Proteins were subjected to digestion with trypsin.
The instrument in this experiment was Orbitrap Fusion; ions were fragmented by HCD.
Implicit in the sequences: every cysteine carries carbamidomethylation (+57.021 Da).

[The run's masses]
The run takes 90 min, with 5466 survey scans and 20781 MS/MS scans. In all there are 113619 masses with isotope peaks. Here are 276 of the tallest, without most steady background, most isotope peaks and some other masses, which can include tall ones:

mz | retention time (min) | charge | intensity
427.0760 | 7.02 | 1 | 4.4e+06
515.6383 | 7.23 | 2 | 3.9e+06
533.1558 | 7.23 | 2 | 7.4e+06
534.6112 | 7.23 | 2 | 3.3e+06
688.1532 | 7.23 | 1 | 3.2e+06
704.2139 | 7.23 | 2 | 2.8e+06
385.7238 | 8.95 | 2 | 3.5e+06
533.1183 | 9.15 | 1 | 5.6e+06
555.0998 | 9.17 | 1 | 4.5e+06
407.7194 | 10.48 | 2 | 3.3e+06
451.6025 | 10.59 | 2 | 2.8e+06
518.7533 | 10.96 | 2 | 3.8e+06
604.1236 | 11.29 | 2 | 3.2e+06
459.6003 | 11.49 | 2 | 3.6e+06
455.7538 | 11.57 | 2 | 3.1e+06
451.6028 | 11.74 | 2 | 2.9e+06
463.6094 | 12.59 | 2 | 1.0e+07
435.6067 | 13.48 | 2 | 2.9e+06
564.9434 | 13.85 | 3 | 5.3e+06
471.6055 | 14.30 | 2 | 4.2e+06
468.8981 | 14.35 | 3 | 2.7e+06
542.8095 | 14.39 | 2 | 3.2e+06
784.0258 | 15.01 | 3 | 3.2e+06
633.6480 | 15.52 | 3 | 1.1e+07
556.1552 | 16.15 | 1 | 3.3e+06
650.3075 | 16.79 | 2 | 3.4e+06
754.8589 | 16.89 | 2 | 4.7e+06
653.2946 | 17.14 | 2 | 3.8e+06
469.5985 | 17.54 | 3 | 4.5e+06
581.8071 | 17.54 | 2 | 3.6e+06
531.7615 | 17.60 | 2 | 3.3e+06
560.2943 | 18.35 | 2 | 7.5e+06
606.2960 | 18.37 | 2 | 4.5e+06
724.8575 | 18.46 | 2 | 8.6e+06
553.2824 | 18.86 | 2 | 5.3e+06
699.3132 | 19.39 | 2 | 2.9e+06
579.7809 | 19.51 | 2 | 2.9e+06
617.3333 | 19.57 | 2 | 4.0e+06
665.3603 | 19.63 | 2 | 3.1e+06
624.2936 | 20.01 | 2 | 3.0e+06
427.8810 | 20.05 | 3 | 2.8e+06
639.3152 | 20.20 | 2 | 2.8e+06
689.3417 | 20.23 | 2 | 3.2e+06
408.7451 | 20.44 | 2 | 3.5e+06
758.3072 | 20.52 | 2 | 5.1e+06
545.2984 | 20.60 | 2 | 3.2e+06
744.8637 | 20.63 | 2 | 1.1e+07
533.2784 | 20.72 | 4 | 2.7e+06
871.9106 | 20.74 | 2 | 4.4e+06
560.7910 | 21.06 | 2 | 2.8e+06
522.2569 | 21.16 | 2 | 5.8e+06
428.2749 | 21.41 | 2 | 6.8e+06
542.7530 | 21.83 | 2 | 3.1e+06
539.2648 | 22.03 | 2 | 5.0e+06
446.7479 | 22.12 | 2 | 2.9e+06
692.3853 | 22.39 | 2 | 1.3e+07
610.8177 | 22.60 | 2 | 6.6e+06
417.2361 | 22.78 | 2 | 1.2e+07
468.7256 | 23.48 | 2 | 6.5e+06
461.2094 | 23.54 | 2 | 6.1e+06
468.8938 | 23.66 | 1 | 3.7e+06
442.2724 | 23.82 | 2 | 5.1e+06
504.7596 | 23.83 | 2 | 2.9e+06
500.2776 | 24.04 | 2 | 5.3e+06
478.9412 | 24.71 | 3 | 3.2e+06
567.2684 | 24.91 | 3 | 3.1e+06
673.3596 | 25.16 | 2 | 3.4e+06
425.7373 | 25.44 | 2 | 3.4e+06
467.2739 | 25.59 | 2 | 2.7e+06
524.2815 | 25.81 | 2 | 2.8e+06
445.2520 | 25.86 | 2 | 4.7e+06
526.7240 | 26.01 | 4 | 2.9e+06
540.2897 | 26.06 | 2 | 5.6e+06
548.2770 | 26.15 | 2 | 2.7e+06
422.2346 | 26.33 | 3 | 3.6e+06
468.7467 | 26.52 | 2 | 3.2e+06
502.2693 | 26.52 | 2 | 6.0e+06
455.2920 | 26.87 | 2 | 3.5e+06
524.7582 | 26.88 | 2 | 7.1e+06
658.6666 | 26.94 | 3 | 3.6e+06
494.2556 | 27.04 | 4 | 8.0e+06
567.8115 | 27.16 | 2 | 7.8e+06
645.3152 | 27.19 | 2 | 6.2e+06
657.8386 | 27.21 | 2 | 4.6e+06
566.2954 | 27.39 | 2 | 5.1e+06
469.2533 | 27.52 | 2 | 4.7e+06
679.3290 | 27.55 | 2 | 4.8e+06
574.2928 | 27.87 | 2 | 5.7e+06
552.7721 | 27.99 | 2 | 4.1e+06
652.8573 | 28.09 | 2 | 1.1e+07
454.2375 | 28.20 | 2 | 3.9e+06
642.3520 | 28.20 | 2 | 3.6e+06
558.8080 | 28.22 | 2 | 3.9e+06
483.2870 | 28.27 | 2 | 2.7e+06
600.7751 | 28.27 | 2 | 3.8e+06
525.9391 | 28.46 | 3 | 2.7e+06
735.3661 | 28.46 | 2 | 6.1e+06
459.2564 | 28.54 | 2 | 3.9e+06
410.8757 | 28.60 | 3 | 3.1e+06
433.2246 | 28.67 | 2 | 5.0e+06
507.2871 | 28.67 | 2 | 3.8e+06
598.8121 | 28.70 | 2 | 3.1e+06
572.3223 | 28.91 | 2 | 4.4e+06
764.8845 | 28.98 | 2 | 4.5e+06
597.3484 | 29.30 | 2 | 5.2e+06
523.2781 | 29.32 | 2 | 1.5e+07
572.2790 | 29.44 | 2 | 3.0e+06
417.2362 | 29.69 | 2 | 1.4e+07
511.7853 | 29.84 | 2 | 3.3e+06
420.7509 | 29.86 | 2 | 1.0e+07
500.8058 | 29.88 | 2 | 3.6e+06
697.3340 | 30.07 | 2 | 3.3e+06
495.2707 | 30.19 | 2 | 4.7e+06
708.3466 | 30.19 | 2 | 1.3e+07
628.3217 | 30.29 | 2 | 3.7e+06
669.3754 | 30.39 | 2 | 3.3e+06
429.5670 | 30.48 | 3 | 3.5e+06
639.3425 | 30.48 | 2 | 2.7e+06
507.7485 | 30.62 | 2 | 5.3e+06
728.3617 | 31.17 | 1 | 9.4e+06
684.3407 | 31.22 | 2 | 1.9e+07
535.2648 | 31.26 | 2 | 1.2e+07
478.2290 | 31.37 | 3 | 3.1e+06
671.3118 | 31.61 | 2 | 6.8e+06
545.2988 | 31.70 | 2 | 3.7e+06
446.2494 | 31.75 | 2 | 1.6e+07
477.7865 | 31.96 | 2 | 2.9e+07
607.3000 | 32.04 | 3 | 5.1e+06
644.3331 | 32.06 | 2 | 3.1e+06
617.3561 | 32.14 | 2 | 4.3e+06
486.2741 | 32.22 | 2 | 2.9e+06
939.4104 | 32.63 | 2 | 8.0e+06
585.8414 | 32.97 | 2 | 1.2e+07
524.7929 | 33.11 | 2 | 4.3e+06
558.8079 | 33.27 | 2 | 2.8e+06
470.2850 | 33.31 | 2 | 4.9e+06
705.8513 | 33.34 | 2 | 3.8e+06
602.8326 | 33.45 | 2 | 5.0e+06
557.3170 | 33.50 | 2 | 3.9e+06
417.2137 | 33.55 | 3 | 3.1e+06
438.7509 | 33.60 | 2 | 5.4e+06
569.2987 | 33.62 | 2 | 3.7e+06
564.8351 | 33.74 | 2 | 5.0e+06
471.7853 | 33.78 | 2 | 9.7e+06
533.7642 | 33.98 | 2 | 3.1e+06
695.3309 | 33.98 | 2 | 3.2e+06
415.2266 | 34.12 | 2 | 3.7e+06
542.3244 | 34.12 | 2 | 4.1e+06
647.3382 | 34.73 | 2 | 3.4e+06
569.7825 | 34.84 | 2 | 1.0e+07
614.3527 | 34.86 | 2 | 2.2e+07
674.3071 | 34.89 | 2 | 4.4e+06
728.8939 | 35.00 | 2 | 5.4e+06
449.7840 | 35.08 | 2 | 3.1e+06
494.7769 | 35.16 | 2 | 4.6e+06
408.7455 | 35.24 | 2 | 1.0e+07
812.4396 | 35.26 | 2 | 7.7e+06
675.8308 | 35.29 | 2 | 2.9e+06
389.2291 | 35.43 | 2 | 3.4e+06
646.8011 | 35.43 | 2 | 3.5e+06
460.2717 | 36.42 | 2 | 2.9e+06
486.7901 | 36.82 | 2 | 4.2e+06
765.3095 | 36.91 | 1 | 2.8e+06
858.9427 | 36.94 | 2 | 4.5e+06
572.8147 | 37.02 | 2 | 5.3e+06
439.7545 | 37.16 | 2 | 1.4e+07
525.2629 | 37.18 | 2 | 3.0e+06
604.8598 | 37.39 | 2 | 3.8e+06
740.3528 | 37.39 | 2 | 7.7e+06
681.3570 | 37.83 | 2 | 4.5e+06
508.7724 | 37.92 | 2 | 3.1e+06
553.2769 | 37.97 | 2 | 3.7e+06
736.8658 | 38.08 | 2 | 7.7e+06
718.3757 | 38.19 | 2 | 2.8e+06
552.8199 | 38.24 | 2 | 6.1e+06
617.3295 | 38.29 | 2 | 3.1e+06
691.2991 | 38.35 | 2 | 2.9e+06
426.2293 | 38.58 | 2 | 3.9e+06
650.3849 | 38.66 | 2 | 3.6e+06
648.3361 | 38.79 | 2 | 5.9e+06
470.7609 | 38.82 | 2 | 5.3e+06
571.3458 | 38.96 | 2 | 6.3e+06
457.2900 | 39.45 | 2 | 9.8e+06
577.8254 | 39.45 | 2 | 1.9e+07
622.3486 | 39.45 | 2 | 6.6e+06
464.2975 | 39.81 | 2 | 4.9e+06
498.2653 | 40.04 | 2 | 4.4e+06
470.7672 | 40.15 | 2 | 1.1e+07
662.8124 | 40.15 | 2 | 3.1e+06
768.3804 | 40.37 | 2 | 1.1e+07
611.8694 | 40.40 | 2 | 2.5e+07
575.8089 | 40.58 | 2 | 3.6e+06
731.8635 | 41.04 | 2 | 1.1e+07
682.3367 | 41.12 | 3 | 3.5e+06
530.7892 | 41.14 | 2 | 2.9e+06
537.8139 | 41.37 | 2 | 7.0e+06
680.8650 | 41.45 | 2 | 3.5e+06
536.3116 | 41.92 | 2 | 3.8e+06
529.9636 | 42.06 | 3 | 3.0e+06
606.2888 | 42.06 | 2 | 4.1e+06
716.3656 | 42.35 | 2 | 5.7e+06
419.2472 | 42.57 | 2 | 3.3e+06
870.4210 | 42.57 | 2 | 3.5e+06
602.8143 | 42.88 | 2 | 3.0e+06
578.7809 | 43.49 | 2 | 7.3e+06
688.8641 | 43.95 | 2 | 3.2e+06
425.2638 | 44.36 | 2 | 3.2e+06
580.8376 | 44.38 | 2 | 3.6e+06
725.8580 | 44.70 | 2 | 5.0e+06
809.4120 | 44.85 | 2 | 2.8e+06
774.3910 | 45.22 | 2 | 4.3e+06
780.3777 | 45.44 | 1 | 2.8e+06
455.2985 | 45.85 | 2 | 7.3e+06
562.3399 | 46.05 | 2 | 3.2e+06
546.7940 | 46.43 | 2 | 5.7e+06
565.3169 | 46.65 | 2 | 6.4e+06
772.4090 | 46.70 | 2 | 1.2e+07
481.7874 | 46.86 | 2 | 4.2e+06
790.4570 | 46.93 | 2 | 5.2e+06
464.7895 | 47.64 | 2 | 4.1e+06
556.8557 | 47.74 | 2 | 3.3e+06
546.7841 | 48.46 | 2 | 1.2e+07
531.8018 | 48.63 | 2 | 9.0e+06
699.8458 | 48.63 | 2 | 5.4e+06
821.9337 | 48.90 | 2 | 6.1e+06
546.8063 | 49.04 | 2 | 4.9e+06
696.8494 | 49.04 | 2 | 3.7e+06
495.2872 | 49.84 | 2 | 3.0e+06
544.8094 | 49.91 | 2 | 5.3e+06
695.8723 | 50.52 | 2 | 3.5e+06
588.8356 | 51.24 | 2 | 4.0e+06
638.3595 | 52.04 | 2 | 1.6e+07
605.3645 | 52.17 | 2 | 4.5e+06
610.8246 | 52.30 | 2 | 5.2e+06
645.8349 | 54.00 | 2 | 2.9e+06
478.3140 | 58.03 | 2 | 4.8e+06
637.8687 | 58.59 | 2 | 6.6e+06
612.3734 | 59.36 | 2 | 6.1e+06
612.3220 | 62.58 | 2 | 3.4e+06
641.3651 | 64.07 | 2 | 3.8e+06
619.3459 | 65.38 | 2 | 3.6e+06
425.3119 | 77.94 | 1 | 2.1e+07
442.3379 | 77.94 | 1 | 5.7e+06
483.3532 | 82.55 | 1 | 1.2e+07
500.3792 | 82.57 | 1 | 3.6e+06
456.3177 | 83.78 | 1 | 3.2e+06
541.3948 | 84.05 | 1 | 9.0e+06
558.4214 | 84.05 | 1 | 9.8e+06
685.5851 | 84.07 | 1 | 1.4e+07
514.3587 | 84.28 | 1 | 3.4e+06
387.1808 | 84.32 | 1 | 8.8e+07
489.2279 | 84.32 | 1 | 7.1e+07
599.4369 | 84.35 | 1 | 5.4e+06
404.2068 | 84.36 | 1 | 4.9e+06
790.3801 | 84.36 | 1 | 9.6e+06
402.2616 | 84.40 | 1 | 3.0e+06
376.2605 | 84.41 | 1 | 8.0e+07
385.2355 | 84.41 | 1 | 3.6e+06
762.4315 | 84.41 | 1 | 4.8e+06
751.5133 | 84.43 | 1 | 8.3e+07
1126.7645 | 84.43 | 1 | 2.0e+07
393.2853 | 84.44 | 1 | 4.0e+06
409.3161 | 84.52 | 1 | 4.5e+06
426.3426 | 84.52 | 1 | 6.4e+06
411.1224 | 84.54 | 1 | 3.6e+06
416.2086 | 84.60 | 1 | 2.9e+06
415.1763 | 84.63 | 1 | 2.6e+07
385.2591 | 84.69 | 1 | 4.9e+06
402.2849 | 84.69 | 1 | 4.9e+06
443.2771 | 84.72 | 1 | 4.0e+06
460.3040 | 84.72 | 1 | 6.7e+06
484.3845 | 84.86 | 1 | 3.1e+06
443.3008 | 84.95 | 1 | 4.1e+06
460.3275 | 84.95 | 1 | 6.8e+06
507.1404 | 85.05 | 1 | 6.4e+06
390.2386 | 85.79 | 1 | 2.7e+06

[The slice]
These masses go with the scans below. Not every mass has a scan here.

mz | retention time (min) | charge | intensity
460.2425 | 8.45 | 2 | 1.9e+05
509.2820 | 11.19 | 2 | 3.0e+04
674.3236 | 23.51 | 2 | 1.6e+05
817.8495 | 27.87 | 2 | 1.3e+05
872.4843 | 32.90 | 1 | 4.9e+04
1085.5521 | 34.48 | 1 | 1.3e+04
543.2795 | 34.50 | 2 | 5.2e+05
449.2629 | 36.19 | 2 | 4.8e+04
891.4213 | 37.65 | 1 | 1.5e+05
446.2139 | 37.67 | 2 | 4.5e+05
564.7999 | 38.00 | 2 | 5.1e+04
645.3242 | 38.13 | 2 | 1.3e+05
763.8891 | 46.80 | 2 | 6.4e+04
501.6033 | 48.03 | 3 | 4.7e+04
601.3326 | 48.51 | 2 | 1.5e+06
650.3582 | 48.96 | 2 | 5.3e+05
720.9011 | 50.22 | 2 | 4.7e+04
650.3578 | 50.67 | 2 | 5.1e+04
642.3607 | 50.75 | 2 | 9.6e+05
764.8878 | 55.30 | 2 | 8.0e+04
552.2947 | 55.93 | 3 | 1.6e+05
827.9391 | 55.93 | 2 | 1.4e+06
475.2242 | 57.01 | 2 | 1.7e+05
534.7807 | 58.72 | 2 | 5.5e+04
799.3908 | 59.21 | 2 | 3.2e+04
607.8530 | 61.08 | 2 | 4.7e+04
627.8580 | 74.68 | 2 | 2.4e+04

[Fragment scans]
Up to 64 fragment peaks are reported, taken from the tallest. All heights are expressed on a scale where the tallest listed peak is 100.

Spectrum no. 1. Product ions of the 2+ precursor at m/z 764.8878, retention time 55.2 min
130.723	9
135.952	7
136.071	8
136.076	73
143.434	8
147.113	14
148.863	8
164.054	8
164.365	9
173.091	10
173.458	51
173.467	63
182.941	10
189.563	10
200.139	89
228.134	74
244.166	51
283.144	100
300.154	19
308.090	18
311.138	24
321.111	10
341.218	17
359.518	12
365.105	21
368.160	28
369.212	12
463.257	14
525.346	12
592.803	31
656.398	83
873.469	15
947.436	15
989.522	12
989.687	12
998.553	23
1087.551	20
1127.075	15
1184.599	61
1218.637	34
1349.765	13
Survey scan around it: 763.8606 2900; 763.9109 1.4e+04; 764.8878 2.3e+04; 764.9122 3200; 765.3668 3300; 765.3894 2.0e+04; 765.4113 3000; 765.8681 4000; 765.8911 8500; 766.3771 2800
Peak labels:
ion	m/z
y1 +K	147.113
y2 +P	244.166
y6	656.398
y9 +DNI	998.553
y11 +GY	1218.637
b2 +FY	311.138
b3 +G	368.160
a2	283.144
internal PTT	300.154
Y immonium	136.076
Match: FYGYDNIPTTLPK (0.90)

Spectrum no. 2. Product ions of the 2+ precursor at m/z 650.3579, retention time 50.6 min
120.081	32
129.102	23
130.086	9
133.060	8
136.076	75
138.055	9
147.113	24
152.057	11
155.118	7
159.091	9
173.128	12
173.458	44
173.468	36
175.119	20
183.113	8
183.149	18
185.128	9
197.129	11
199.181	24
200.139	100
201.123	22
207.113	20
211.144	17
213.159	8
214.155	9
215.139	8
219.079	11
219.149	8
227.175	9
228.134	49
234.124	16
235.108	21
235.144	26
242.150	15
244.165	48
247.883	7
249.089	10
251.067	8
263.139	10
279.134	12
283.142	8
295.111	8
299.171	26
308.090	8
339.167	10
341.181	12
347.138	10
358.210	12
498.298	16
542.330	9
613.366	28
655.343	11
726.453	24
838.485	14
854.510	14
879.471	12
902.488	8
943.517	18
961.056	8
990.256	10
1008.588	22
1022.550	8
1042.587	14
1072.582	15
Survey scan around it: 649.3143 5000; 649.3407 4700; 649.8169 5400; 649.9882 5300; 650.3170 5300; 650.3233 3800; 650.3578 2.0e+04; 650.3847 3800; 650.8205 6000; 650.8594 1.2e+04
Peak labels:
ion	m/z
y1 +K	147.113
y2 +P	244.165
y3 +N	358.210
y5 +AL	542.330
y6 +A	613.366
y7 +I	726.453
y8 +Q	854.510
y10 +AM[+15.9949]	1072.582
b2 +NI	228.134
b3 +A	299.171
y1-H2O	129.102
y1-NH3	130.086
y3-NH3	341.181
y10-CH4SO	1008.588
a2	200.139
internal AM[+15.9949]Q	347.138
Match: NIAM[+15.9949]QIAALNPK (0.50); NLAM[+15.9949]QIAALNPK (0.50)

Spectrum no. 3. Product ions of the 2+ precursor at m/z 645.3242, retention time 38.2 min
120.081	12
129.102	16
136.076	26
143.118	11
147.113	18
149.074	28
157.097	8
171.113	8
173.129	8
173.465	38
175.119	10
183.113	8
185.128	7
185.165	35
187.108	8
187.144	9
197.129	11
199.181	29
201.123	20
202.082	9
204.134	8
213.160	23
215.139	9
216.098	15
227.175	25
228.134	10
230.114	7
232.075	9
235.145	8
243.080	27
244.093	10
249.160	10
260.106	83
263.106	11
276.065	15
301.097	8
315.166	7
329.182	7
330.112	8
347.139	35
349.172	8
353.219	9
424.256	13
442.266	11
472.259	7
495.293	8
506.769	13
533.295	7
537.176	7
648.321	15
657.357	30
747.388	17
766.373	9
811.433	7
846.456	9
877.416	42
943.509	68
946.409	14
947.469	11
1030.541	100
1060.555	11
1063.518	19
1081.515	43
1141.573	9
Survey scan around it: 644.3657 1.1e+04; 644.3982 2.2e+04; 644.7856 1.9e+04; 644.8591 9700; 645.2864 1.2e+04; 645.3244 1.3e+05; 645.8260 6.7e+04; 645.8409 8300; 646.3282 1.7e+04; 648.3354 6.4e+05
Peak labels:
ion	m/z
y1 +K	147.113
y3 +SD	349.172
y5 +AL	533.295
y6 +D	648.321
y7 +V	747.388
y8 +V	846.456
y9 +P	943.509
y9^2	472.259
y10 +S	1030.541
b2 +MQ	260.106
b3 +S	347.139
y1-H2O	129.102
y10-H2O^2	506.769
y11-NH3	1141.573
b2-NH3	243.080
b3-NH3	330.112
Match: MQSPVVDALSDK (0.99)

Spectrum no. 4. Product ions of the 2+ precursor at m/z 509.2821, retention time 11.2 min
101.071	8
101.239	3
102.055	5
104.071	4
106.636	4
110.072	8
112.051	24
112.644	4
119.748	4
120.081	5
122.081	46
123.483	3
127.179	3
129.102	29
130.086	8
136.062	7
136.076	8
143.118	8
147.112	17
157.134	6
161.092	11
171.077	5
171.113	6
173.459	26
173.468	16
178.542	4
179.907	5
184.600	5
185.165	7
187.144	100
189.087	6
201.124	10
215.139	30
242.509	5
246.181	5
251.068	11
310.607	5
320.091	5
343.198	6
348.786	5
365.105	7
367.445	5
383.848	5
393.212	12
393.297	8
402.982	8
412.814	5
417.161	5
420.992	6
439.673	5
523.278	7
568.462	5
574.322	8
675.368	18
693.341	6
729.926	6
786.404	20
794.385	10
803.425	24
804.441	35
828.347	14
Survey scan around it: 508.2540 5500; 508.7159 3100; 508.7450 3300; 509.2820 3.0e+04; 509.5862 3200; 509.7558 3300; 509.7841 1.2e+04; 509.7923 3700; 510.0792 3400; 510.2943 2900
Peak labels:
ion	m/z
y1 +K	147.112
y2 +V	246.181
y5 +AEQ	574.322
y6 +T	675.368
y7 +Q	803.425
b2 +TL	215.139
b3 +Q	343.198
y1-H2O	129.102
y1-NH3	130.086
y7-NH3	786.404
y7-H2O^2	393.212
a2	187.144
Q immonium	101.071
E immonium	102.055
Match: TLQTAEQVK (0.99)

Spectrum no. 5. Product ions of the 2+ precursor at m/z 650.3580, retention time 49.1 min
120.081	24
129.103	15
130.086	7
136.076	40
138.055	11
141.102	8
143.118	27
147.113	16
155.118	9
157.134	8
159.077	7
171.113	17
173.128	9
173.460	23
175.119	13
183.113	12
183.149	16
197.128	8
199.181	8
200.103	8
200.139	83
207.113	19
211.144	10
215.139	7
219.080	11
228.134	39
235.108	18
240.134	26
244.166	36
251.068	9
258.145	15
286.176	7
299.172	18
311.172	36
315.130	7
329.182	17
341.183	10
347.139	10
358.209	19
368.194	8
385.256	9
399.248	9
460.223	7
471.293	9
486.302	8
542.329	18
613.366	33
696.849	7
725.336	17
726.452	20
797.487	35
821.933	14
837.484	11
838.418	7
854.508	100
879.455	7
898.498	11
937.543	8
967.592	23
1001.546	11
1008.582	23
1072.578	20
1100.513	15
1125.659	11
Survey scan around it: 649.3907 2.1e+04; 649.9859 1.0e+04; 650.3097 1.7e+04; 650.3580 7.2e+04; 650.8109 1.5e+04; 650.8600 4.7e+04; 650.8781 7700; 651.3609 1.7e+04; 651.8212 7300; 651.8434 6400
Peak labels:
ion	m/z
y1 +K	147.113
y2 +P	244.166
y3 +N	358.209
y4 +L	471.293
y5 +A	542.329
y6 +A	613.366
y7 +I	726.452
y8 +Q	854.508
y9 +M[+15.9949]	1001.546
y10 +A	1072.578
b2 +NI	228.134
b3 +A	299.172
y1-H2O	129.103
y1-NH3	130.086
y3-NH3	341.183
y8-NH3	837.484
y9-CH4SO	937.543
y10-CH4SO	1008.582
a2	200.139
internal AM[+15.9949]Q	347.139
internal IAM[+15.9949]Q	460.223
Match: NIAM[+15.9949]QIAALNPK (0.50); NLAM[+15.9949]QIAALNPK (0.50)

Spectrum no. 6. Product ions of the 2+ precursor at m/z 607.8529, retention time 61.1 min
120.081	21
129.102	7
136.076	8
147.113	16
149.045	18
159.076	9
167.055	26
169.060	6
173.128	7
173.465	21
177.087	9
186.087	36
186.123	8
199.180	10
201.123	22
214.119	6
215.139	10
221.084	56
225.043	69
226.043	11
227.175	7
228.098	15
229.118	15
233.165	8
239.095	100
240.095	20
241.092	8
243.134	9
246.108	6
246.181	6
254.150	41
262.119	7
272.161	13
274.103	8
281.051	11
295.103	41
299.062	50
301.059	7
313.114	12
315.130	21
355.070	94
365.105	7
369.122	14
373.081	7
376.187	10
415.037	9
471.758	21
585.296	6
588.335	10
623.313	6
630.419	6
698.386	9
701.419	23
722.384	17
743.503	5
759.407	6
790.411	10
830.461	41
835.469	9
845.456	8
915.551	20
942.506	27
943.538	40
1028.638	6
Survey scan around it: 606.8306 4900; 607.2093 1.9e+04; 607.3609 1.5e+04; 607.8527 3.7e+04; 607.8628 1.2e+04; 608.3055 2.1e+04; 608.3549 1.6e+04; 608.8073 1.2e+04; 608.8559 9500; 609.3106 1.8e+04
Peak labels:
ion	m/z
y1 +K	147.113
y2 +V	246.181
y5 +NDL	588.335
y6 +L	701.419
y7 +E	830.461
y8 +L	943.538
b2 +AS	159.076
b3 +I	272.161
y1-H2O	129.102
b3-H2O	254.150
Match: ASILELNDLVK (0.99)

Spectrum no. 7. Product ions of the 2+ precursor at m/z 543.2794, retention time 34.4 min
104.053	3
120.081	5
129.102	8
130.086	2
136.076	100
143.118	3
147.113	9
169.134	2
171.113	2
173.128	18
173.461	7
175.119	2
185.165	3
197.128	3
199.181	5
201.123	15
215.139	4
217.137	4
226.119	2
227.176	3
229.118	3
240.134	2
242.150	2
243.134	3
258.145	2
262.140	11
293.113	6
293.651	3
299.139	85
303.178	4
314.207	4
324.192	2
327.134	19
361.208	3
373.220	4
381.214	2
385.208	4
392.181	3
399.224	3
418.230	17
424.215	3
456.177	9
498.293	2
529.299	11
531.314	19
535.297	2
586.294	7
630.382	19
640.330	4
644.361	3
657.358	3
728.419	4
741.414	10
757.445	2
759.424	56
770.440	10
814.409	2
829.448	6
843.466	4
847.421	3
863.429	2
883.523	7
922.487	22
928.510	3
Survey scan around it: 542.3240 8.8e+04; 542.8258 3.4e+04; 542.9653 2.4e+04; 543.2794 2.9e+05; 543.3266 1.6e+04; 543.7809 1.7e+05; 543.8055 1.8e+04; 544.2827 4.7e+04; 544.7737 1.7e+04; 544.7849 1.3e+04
Peak labels:
ion	m/z
y1 +K	147.113
y2 +D	262.140
y3 +V	361.208
y4 +G	418.230
y5 +L	531.314
y6 +V	630.382
y7 +E	759.424
y8 +Y	922.487
b2 +YY	327.134
b3 +E	456.177
y1-H2O	129.102
y1-NH3	130.086
y7-H2O	741.414
a2	299.139
internal LG-CO	143.118
internal LG	171.113
internal EV-CO	201.123
internal EV	229.118
internal YE	293.113
internal LGVD	385.208
internal YEV	392.181
internal EVLG	399.224
Y immonium	136.076
Match: YYEVLGVDK (0.99)

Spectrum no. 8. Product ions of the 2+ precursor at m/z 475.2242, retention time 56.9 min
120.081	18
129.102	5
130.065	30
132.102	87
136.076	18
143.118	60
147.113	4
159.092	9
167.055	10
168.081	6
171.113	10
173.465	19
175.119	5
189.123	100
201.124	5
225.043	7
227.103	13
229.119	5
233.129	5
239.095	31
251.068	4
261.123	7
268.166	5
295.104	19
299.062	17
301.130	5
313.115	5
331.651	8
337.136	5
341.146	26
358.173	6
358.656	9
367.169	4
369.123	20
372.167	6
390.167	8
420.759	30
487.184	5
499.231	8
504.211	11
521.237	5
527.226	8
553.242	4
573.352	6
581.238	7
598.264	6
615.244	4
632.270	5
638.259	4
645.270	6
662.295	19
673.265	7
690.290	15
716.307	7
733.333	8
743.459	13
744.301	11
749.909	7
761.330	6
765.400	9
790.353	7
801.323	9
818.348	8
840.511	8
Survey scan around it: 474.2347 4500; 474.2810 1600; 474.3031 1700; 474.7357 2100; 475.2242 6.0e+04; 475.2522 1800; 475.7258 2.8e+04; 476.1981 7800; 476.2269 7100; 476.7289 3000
Peak labels:
ion	m/z
y1 +L	132.102
y2 +G	189.123
b2 +YP	261.123
b3 +E	390.167
b4 +N	504.211
b5 +W	690.290
b6 +A	761.330
b7 +G	818.348
y2-H2O	171.113
b4-NH3	487.184
b5-NH3	673.265
b6-NH3	744.301
b7-NH3	801.323
a2	233.129
a5	662.295
a6	733.333
a7	790.353
internal PEN	341.146
internal NWA	372.167
internal PENW	527.226
internal PENWA	598.264
Y immonium	136.076
W immonium	159.092
Match: YPENWAGL (0.99)

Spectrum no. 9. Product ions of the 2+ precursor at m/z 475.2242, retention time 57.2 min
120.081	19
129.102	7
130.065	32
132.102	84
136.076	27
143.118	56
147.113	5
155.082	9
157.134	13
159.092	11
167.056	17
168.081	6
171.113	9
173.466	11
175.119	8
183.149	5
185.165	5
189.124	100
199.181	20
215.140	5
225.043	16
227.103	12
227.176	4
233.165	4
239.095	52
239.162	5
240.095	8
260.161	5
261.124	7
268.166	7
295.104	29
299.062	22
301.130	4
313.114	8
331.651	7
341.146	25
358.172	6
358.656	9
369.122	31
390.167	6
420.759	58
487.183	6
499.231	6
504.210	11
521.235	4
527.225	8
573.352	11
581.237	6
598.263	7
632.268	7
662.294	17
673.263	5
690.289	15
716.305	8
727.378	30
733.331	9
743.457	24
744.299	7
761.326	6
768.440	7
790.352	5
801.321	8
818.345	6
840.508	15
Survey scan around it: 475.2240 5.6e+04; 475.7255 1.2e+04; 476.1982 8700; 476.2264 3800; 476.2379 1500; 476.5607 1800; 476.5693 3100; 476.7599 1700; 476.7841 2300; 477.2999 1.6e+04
The same precursor as scan 8 and at about the same time. Recurring here: scan 8's b2, b3, b4, b5, b6, b7, y1 and y2.
Peak labels:
ion	m/z
y1 +L	132.102
y2 +G	189.124
y3 +A	260.161
b2 +YP	261.124
b3 +E	390.167
b4 +N	504.210
b5 +W	690.289
b6 +A	761.326
b7 +G	818.345
y2-H2O	171.113
b4-NH3	487.183
b5-NH3	673.263
b6-NH3	744.299
b7-NH3	801.321
a5	662.294
a6	733.331
a7	790.352
internal PEN	341.146
internal PENW	527.225
internal PENWA	598.263
Y immonium	136.076
W immonium	159.092
Match: YPENWAGL (0.99)

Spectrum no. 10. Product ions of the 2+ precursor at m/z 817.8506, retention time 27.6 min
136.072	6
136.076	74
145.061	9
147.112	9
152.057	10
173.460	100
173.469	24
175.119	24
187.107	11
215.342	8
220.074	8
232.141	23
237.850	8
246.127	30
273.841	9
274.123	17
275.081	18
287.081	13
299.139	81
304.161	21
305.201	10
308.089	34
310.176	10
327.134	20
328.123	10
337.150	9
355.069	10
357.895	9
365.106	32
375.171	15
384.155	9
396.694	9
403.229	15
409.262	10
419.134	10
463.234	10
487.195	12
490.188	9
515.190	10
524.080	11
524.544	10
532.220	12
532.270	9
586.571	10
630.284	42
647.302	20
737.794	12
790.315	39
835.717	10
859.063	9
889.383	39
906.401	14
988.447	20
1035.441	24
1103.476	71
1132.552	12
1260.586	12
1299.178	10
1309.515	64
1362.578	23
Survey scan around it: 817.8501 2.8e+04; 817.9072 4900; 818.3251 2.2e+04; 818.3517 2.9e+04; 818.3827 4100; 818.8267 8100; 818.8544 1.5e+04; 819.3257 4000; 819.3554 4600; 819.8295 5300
Peak labels:
ion	m/z
y1 +R	175.119
y2 +G	232.141
y6	630.284
y7 +C	790.315
y8 +V	889.383
y9 +V	988.447
y10 +D	1103.476
b2 +GS	145.061
b4 +CN	419.134
b5 +I	532.220
b3-H2O	287.081
b5-NH3	515.190
Match: GSCNIDVVCPEGDGR (0.99)

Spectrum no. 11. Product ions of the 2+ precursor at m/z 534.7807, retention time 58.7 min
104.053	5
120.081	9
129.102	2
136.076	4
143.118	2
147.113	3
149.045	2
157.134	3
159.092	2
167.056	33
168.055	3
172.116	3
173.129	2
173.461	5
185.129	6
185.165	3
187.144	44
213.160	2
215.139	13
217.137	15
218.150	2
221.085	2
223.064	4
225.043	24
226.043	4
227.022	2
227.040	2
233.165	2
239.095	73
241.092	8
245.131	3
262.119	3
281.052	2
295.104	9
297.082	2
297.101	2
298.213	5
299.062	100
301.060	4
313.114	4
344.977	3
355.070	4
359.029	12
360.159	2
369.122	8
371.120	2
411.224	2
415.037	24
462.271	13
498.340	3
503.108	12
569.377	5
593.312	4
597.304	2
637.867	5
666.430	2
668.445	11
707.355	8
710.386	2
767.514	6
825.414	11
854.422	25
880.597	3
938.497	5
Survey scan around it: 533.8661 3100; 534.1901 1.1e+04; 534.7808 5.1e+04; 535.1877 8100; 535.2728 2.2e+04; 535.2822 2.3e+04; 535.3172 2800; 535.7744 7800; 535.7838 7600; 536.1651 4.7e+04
Peak labels:
ion	m/z
y1 +K	147.113
y2 +A	218.150
y4 +PF	462.271
y5 +M	593.312
y6 +N	707.355
y7 +F	854.422
b2 +TL	215.139
y1-H2O	129.102
a2	187.144
M immonium	104.053
F immonium	120.081
Match: TLFNMPFAK (0.90)

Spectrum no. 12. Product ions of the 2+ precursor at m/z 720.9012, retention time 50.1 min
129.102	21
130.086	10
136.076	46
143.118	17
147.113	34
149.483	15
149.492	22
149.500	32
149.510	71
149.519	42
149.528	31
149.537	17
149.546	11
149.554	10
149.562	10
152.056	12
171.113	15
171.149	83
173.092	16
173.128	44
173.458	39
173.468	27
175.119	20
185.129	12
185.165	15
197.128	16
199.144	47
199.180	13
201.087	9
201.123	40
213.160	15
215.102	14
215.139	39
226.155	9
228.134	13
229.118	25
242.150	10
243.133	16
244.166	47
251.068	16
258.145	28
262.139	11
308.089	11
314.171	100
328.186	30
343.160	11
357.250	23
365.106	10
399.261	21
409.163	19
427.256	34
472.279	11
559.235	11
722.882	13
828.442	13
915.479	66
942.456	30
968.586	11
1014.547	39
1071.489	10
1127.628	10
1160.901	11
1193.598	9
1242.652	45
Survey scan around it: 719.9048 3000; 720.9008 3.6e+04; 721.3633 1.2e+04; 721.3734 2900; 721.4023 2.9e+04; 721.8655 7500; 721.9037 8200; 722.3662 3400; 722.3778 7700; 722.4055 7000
Peak labels:
ion	m/z
y1 +K	147.113
y2 +P	244.166
y3 +L	357.250
y4 +D	472.279
y7 +EQV	828.442
y8 +S	915.479
y9 +V	1014.547
y10 +L	1127.628
y11 +D	1242.652
b2 +VV	199.144
b3 +D	314.171
b4 +L	427.256
y1-H2O	129.102
y1-NH3	130.086
y2-H2O	226.155
a2	171.149
a4	399.261
internal VDL	328.186
internal QVD	343.160
Match: VVDLVSEQVDLPK (0.99)

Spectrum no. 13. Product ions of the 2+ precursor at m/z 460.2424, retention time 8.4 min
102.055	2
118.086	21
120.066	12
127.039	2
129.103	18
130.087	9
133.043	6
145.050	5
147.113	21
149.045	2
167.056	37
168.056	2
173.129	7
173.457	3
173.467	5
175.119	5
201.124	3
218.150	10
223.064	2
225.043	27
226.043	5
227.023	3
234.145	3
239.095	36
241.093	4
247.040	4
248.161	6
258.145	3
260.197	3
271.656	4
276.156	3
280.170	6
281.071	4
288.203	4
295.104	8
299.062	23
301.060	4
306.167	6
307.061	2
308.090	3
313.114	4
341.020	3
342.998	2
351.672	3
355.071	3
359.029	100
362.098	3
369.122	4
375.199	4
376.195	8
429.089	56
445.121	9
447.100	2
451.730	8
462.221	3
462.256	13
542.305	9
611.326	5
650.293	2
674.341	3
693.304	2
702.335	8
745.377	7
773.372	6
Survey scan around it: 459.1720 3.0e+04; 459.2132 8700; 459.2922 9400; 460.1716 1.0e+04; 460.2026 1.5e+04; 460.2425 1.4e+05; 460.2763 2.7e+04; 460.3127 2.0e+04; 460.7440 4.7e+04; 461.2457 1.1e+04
Peak labels:
ion	m/z
y1 +K	147.113
y2 +A	218.150
y6	650.293
b5	542.305
b5^2	271.656
b6 +C	702.335
b6^2	351.672
b7 +A	773.372
y1-H2O	129.103
y1-NH3	130.087
y2-NH3	201.124
a6	674.341
a7	745.377
p-NH3^2	451.730
C(cam) immonium	133.043
Match: RITGNCAK (0.90)

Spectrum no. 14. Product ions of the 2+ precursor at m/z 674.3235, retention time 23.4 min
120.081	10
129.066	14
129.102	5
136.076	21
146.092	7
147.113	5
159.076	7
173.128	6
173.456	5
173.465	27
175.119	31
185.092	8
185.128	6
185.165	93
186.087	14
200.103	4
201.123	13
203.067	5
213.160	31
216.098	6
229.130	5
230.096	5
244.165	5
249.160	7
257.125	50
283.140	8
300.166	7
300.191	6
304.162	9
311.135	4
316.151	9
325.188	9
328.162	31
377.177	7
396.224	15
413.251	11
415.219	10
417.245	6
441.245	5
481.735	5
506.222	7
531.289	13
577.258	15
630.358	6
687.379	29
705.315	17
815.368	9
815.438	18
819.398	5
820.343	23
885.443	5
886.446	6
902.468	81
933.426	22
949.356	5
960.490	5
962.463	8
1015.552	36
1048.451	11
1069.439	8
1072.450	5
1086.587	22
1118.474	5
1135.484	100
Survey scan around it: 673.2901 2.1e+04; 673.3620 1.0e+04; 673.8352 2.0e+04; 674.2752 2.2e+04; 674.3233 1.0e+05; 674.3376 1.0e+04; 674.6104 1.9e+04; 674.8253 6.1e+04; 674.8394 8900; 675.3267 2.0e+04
Peak labels:
ion	m/z
y1 +R	175.119
y3 +SD	377.177
y4 +E	506.222
y5 +A	577.258
y6 +Q	705.315
y7 +D	820.343
y8 +L	933.426
y9 +D	1048.451
y10 +S	1135.484
b2 +VI	213.160
b3 +S	300.191
b4 +D	415.219
a2	185.165
internal ISD	316.151
Match: VISDLDQAESDR (0.99)

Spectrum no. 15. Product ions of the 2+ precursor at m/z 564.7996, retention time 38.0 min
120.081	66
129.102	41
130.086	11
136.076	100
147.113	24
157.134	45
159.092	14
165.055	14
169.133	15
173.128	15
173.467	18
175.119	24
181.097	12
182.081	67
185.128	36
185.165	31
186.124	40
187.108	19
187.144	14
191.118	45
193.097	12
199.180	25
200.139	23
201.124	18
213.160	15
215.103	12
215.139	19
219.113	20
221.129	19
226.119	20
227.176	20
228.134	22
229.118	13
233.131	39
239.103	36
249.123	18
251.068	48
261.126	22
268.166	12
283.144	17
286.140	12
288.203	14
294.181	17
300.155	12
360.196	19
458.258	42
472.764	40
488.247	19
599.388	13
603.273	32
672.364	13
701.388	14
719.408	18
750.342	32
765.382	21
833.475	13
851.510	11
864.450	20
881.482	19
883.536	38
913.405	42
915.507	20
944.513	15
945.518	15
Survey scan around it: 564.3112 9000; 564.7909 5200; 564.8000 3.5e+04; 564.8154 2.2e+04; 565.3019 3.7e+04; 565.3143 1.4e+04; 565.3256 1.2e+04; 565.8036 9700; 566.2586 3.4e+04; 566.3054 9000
Peak labels:
ion	m/z
y1 +Y	182.081
y2 +G	239.103
b7	833.475
Y immonium	136.076
Match: KIIVDTYGGY (0.65)

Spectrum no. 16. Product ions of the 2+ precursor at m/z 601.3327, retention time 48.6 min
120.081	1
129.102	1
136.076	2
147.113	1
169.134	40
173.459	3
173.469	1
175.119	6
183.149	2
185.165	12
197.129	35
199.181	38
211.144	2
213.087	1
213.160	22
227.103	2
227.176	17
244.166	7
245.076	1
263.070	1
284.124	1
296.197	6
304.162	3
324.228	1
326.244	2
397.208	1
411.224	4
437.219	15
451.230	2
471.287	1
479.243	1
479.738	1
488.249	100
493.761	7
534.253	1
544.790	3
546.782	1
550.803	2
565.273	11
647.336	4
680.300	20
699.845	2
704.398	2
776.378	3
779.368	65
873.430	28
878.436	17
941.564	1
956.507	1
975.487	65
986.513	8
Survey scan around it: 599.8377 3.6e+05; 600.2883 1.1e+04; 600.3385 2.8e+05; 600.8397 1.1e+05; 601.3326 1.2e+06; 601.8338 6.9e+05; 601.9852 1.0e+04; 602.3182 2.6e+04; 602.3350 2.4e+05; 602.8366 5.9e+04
Peak labels:
ion	m/z
y1 +R	175.119
y2 +E	304.162
y3 +F	451.230
y4 +N	565.273
y5 +D	680.300
y6 +V	779.368
y7 +V	878.436
y8 +P	975.487
y8^2	488.249
y9^2 +L	544.790
b2 +IL	227.176
b3 +P	324.228
y8-H2O^2	479.243
y8-NH3^2	479.738
a2	199.181
internal PV-CO	169.134
internal LP-CO	183.149
internal PV	197.129
internal LP	211.144
internal PVV	296.197
internal PVVD	411.224
F immonium	120.081
Match: ILPVVDNFER (0.99)
Probably co-isolated: LVIPELTEER (2+), giving b2 213.160, b3 326.244, y4 534.253, y5 647.336, y6 776.378, y7 873.430, y8 986.513

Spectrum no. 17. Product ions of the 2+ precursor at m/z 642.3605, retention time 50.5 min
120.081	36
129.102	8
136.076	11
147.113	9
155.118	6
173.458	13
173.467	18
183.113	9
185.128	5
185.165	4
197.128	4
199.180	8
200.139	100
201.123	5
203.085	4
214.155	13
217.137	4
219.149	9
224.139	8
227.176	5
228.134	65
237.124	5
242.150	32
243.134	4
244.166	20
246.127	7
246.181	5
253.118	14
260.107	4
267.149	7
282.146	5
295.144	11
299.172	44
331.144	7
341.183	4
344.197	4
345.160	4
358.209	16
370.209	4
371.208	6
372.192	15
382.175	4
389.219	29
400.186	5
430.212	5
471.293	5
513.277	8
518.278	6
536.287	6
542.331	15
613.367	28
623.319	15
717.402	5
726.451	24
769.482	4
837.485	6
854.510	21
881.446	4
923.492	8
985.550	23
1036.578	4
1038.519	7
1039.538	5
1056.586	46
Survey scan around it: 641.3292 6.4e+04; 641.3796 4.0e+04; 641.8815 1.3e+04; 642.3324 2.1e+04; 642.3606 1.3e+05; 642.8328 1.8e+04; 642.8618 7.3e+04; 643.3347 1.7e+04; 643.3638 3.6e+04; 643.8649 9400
Peak labels:
ion	m/z
y1 +K	147.113
y2 +P	244.166
y3 +N	358.209
y4 +L	471.293
y5 +A	542.331
y6 +A	613.367
y7 +I	726.451
y8 +Q	854.510
y9 +M	985.550
y10 +A	1056.586
b2 +NI	228.134
b3 +A	299.172
b4 +M	430.212
y1-H2O	129.102
y3-NH3	341.183
y8-NH3	837.485
b3-NH3	282.146
a2	200.139
internal IA	185.128
internal AM	203.085
internal QI-CO	214.155
internal QI	242.150
internal MQ	260.107
internal AMQ	331.144
internal AALN	370.209
Match: NIAMQIAALNPK (0.50); NLAMQIAALNPK (0.50)

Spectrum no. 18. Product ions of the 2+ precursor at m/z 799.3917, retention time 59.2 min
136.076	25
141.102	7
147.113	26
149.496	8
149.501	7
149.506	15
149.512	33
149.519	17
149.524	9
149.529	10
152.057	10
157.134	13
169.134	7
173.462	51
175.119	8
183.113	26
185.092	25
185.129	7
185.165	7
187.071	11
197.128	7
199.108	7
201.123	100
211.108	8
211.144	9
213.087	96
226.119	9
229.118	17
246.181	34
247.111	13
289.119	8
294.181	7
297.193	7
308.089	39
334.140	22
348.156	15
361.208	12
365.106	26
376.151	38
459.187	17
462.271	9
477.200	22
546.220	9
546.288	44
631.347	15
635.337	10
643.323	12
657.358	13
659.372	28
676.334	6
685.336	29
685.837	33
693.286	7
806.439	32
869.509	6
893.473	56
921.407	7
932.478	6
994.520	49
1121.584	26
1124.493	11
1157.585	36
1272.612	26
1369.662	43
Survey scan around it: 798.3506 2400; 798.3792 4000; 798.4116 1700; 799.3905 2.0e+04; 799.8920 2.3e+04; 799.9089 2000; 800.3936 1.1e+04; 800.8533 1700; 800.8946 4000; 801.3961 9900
Peak labels:
ion	m/z
y1 +K	147.113
y2 +V	246.181
y3 +D	361.208
y5 +GQ	546.288
y6 +L	659.372
y7 +F	806.439
y8 +S	893.473
y9 +T	994.520
y10 +Y	1157.585
y11 +D	1272.612
y12 +P	1369.662
y12^2	685.336
b2 +EV	229.118
y12-H2O^2	676.334
b2-H2O	211.108
b8-H2O	921.407
a2	201.123
internal VP-CO	169.134
internal PD-CO	185.092
internal VP	197.128
internal PD	213.087
internal PDY	376.151
internal PDYT	477.200
Y immonium	136.076
y12^2 M+1	685.837
Match: EVPDYTSFLGQDVK (0.99)

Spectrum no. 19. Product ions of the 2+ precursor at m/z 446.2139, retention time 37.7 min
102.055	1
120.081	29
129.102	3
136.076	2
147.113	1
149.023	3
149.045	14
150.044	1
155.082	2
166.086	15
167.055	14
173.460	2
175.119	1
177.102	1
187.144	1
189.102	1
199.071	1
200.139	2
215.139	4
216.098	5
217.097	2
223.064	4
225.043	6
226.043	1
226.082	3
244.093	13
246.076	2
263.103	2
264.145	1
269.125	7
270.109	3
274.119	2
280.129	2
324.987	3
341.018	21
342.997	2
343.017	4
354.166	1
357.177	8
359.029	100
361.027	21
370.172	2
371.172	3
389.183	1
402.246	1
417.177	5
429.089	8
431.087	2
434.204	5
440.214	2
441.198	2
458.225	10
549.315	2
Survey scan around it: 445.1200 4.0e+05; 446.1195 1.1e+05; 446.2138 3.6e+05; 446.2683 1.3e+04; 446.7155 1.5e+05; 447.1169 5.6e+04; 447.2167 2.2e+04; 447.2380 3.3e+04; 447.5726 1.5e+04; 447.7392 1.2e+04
Peak labels:
ion	m/z
y1 +F	166.086
y2 +N	280.129
y4 +PG	434.204
b2 +NE	244.093
b3 +I	357.177
b4 +T	458.225
y2-NH3	263.103
y4-NH3	417.177
b2-H2O	226.082
b4-H2O	440.214
b4-NH3	441.198
a2	216.098
internal PGN	269.125
internal TPGN	370.172
E immonium	102.055
F immonium	120.081
Match: NEITPGNF (0.98)

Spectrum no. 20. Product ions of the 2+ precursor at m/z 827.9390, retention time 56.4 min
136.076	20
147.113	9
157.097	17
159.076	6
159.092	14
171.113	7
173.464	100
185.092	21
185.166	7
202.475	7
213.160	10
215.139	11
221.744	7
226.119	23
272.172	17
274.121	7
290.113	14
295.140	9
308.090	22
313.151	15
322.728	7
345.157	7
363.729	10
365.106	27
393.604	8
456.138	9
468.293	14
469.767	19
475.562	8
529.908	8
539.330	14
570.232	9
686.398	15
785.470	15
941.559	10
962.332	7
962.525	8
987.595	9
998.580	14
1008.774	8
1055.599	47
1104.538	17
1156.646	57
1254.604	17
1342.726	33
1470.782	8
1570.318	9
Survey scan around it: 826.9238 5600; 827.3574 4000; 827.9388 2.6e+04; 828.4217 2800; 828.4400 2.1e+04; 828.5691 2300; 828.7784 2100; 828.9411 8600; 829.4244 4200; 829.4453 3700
Peak labels:
ion	m/z
y2 +PR	272.172
y4 +PV	468.293
y5 +A	539.330
y6 +F	686.398
y7 +V	785.470
y9 +GV	941.559
y10 +G	998.580
y11 +G	1055.599
y12 +T	1156.646
y13 +W	1342.726
y14 +Q	1470.782
b2 +SP	185.092
b3 +Q	313.151
b3-H2O	295.140
a2	157.097
internal TG	159.076
internal PQ	226.119
internal WTG	345.157
W immonium	159.092
Match: SPQWTGGGVVFAPVPR (0.99)

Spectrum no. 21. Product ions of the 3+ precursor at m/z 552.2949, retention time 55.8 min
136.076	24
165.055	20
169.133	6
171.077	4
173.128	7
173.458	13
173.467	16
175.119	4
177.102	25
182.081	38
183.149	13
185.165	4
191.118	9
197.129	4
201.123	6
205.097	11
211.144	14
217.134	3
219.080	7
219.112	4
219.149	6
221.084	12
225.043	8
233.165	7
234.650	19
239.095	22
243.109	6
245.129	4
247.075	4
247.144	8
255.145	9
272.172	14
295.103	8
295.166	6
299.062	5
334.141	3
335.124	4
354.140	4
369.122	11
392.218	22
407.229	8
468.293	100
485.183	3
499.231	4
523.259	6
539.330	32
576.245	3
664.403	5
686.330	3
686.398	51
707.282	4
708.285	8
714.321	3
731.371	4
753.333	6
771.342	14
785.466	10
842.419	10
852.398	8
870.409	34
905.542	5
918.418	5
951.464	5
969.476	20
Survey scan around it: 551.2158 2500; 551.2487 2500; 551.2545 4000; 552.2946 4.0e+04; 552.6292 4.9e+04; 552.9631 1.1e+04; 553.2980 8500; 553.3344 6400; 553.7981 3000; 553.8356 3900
The same neutral mass as scan 20, in a different charge state. Recurring here: that scan's y2, y4, y5, y6 and y7.
Peak labels:
ion	m/z
y1 +R	175.119
y2 +P	272.172
y4 +PV	468.293
y4^2	234.650
y5 +A	539.330
y6 +F	686.398
y7 +V	785.466
b4	499.231
b7 +TGG	714.321
b8 +G	771.342
b9 +V	870.409
b10 +V	969.476
y2-NH3	255.145
b8-H2O	753.333
b9-H2O	852.398
b10-H2O	951.464
a7	686.330
a9	842.419
internal PV-CO	169.133
internal FA-CO	191.118
internal PV	197.129
internal FA	219.112
internal VF-CO	219.149
internal VF	247.144
Match: SPQWTGGGVVFAPVPR (0.99)

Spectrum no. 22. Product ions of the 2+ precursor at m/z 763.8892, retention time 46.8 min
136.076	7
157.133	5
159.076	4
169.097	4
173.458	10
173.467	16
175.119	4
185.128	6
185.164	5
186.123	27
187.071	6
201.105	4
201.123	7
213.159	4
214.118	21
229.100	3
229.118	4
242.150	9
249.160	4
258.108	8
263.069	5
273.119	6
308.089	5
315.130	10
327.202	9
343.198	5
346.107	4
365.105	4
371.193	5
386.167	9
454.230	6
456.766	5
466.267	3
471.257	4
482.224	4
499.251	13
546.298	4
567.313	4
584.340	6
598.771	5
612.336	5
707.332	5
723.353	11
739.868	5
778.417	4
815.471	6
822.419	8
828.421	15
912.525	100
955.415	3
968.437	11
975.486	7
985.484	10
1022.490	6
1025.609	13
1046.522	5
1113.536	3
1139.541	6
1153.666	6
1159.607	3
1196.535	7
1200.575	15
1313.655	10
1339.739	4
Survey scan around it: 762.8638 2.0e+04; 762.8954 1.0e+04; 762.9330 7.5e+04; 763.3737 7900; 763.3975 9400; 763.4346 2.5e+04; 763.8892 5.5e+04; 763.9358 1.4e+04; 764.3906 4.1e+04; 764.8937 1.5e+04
Peak labels:
ion	m/z
y7	723.353
y8 +V	822.419
y9 +Y	985.484
y10 +Q	1113.536
y11 +S	1200.575
y12 +L	1313.655
b2 +NV	214.118
b3 +L	327.202
a2	186.123
Y immonium	136.076
Match: NVLSQYVSSDSLSK (0.90)

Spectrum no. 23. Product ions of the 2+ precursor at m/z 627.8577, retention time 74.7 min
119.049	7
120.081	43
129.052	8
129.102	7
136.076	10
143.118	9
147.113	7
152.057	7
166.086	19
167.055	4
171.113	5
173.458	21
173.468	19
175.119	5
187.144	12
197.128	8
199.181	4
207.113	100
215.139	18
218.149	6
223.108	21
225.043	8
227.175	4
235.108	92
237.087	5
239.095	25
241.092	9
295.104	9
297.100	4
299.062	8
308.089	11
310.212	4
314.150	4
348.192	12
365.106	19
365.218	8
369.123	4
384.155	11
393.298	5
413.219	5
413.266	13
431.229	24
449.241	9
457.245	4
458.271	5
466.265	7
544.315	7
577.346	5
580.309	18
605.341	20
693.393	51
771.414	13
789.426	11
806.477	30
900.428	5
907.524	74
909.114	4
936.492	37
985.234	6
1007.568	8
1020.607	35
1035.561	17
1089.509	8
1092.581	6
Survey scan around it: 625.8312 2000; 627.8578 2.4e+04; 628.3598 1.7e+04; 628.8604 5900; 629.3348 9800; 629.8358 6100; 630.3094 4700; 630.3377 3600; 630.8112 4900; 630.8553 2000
Peak labels:
ion	m/z
y1 +K	147.113
y2 +A	218.149
y3 +F	365.218
y4 +T	466.265
y5 +N	580.309
y6 +I	693.393
y7 +I	806.477
y8 +T	907.524
y9 +I	1020.607
b2 +SF	235.108
b3 +I	348.192
b4 +T	449.241
y1-H2O	129.102
b4-H2O	431.229
b5-H2O	544.315
a2	207.113
internal IT-CO	187.144
internal IT-H2O	197.128
internal II-CO	199.181
internal IT	215.139
internal II	227.175
F immonium	120.081
Match: SFITIINTFAK (0.99)

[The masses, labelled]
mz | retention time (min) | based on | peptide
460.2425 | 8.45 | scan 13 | RITGNCAK
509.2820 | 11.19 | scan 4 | TLQTAEQVK
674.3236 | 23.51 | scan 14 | VISDLDQAESDR
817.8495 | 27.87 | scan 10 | GSCNIDVVCPEGDGR
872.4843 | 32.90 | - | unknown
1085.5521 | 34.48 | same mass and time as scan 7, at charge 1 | YYEVLGVDK
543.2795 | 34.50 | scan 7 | YYEVLGVDK
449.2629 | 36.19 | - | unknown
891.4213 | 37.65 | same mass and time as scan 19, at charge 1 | NEITPGNF
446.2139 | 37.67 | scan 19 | NEITPGNF
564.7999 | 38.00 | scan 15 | KIIVDTYGGY (uncertain)
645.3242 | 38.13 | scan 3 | MQSPVVDALSDK
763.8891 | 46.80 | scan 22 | NVLSQYVSSDSLSK
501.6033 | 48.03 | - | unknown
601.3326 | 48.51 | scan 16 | ILPVVDNFER
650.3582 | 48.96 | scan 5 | NIAM[+15.9949]QIAALNPK (I or L uncertain)
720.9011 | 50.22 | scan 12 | VVDLVSEQVDLPK
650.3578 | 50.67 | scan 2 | NIAM[+15.9949]QIAALNPK (I or L uncertain)
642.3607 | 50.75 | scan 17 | NIAMQIAALNPK (I or L uncertain)
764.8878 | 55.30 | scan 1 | FYGYDNIPTTLPK
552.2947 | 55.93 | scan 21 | SPQWTGGGVVFAPVPR
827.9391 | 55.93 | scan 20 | SPQWTGGGVVFAPVPR
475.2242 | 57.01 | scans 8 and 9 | YPENWAGL
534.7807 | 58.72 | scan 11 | TLFNMPFAK
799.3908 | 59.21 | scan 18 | EVPDYTSFLGQDVK
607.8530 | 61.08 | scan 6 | ASILELNDLVK
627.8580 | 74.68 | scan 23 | SFITIINTFAK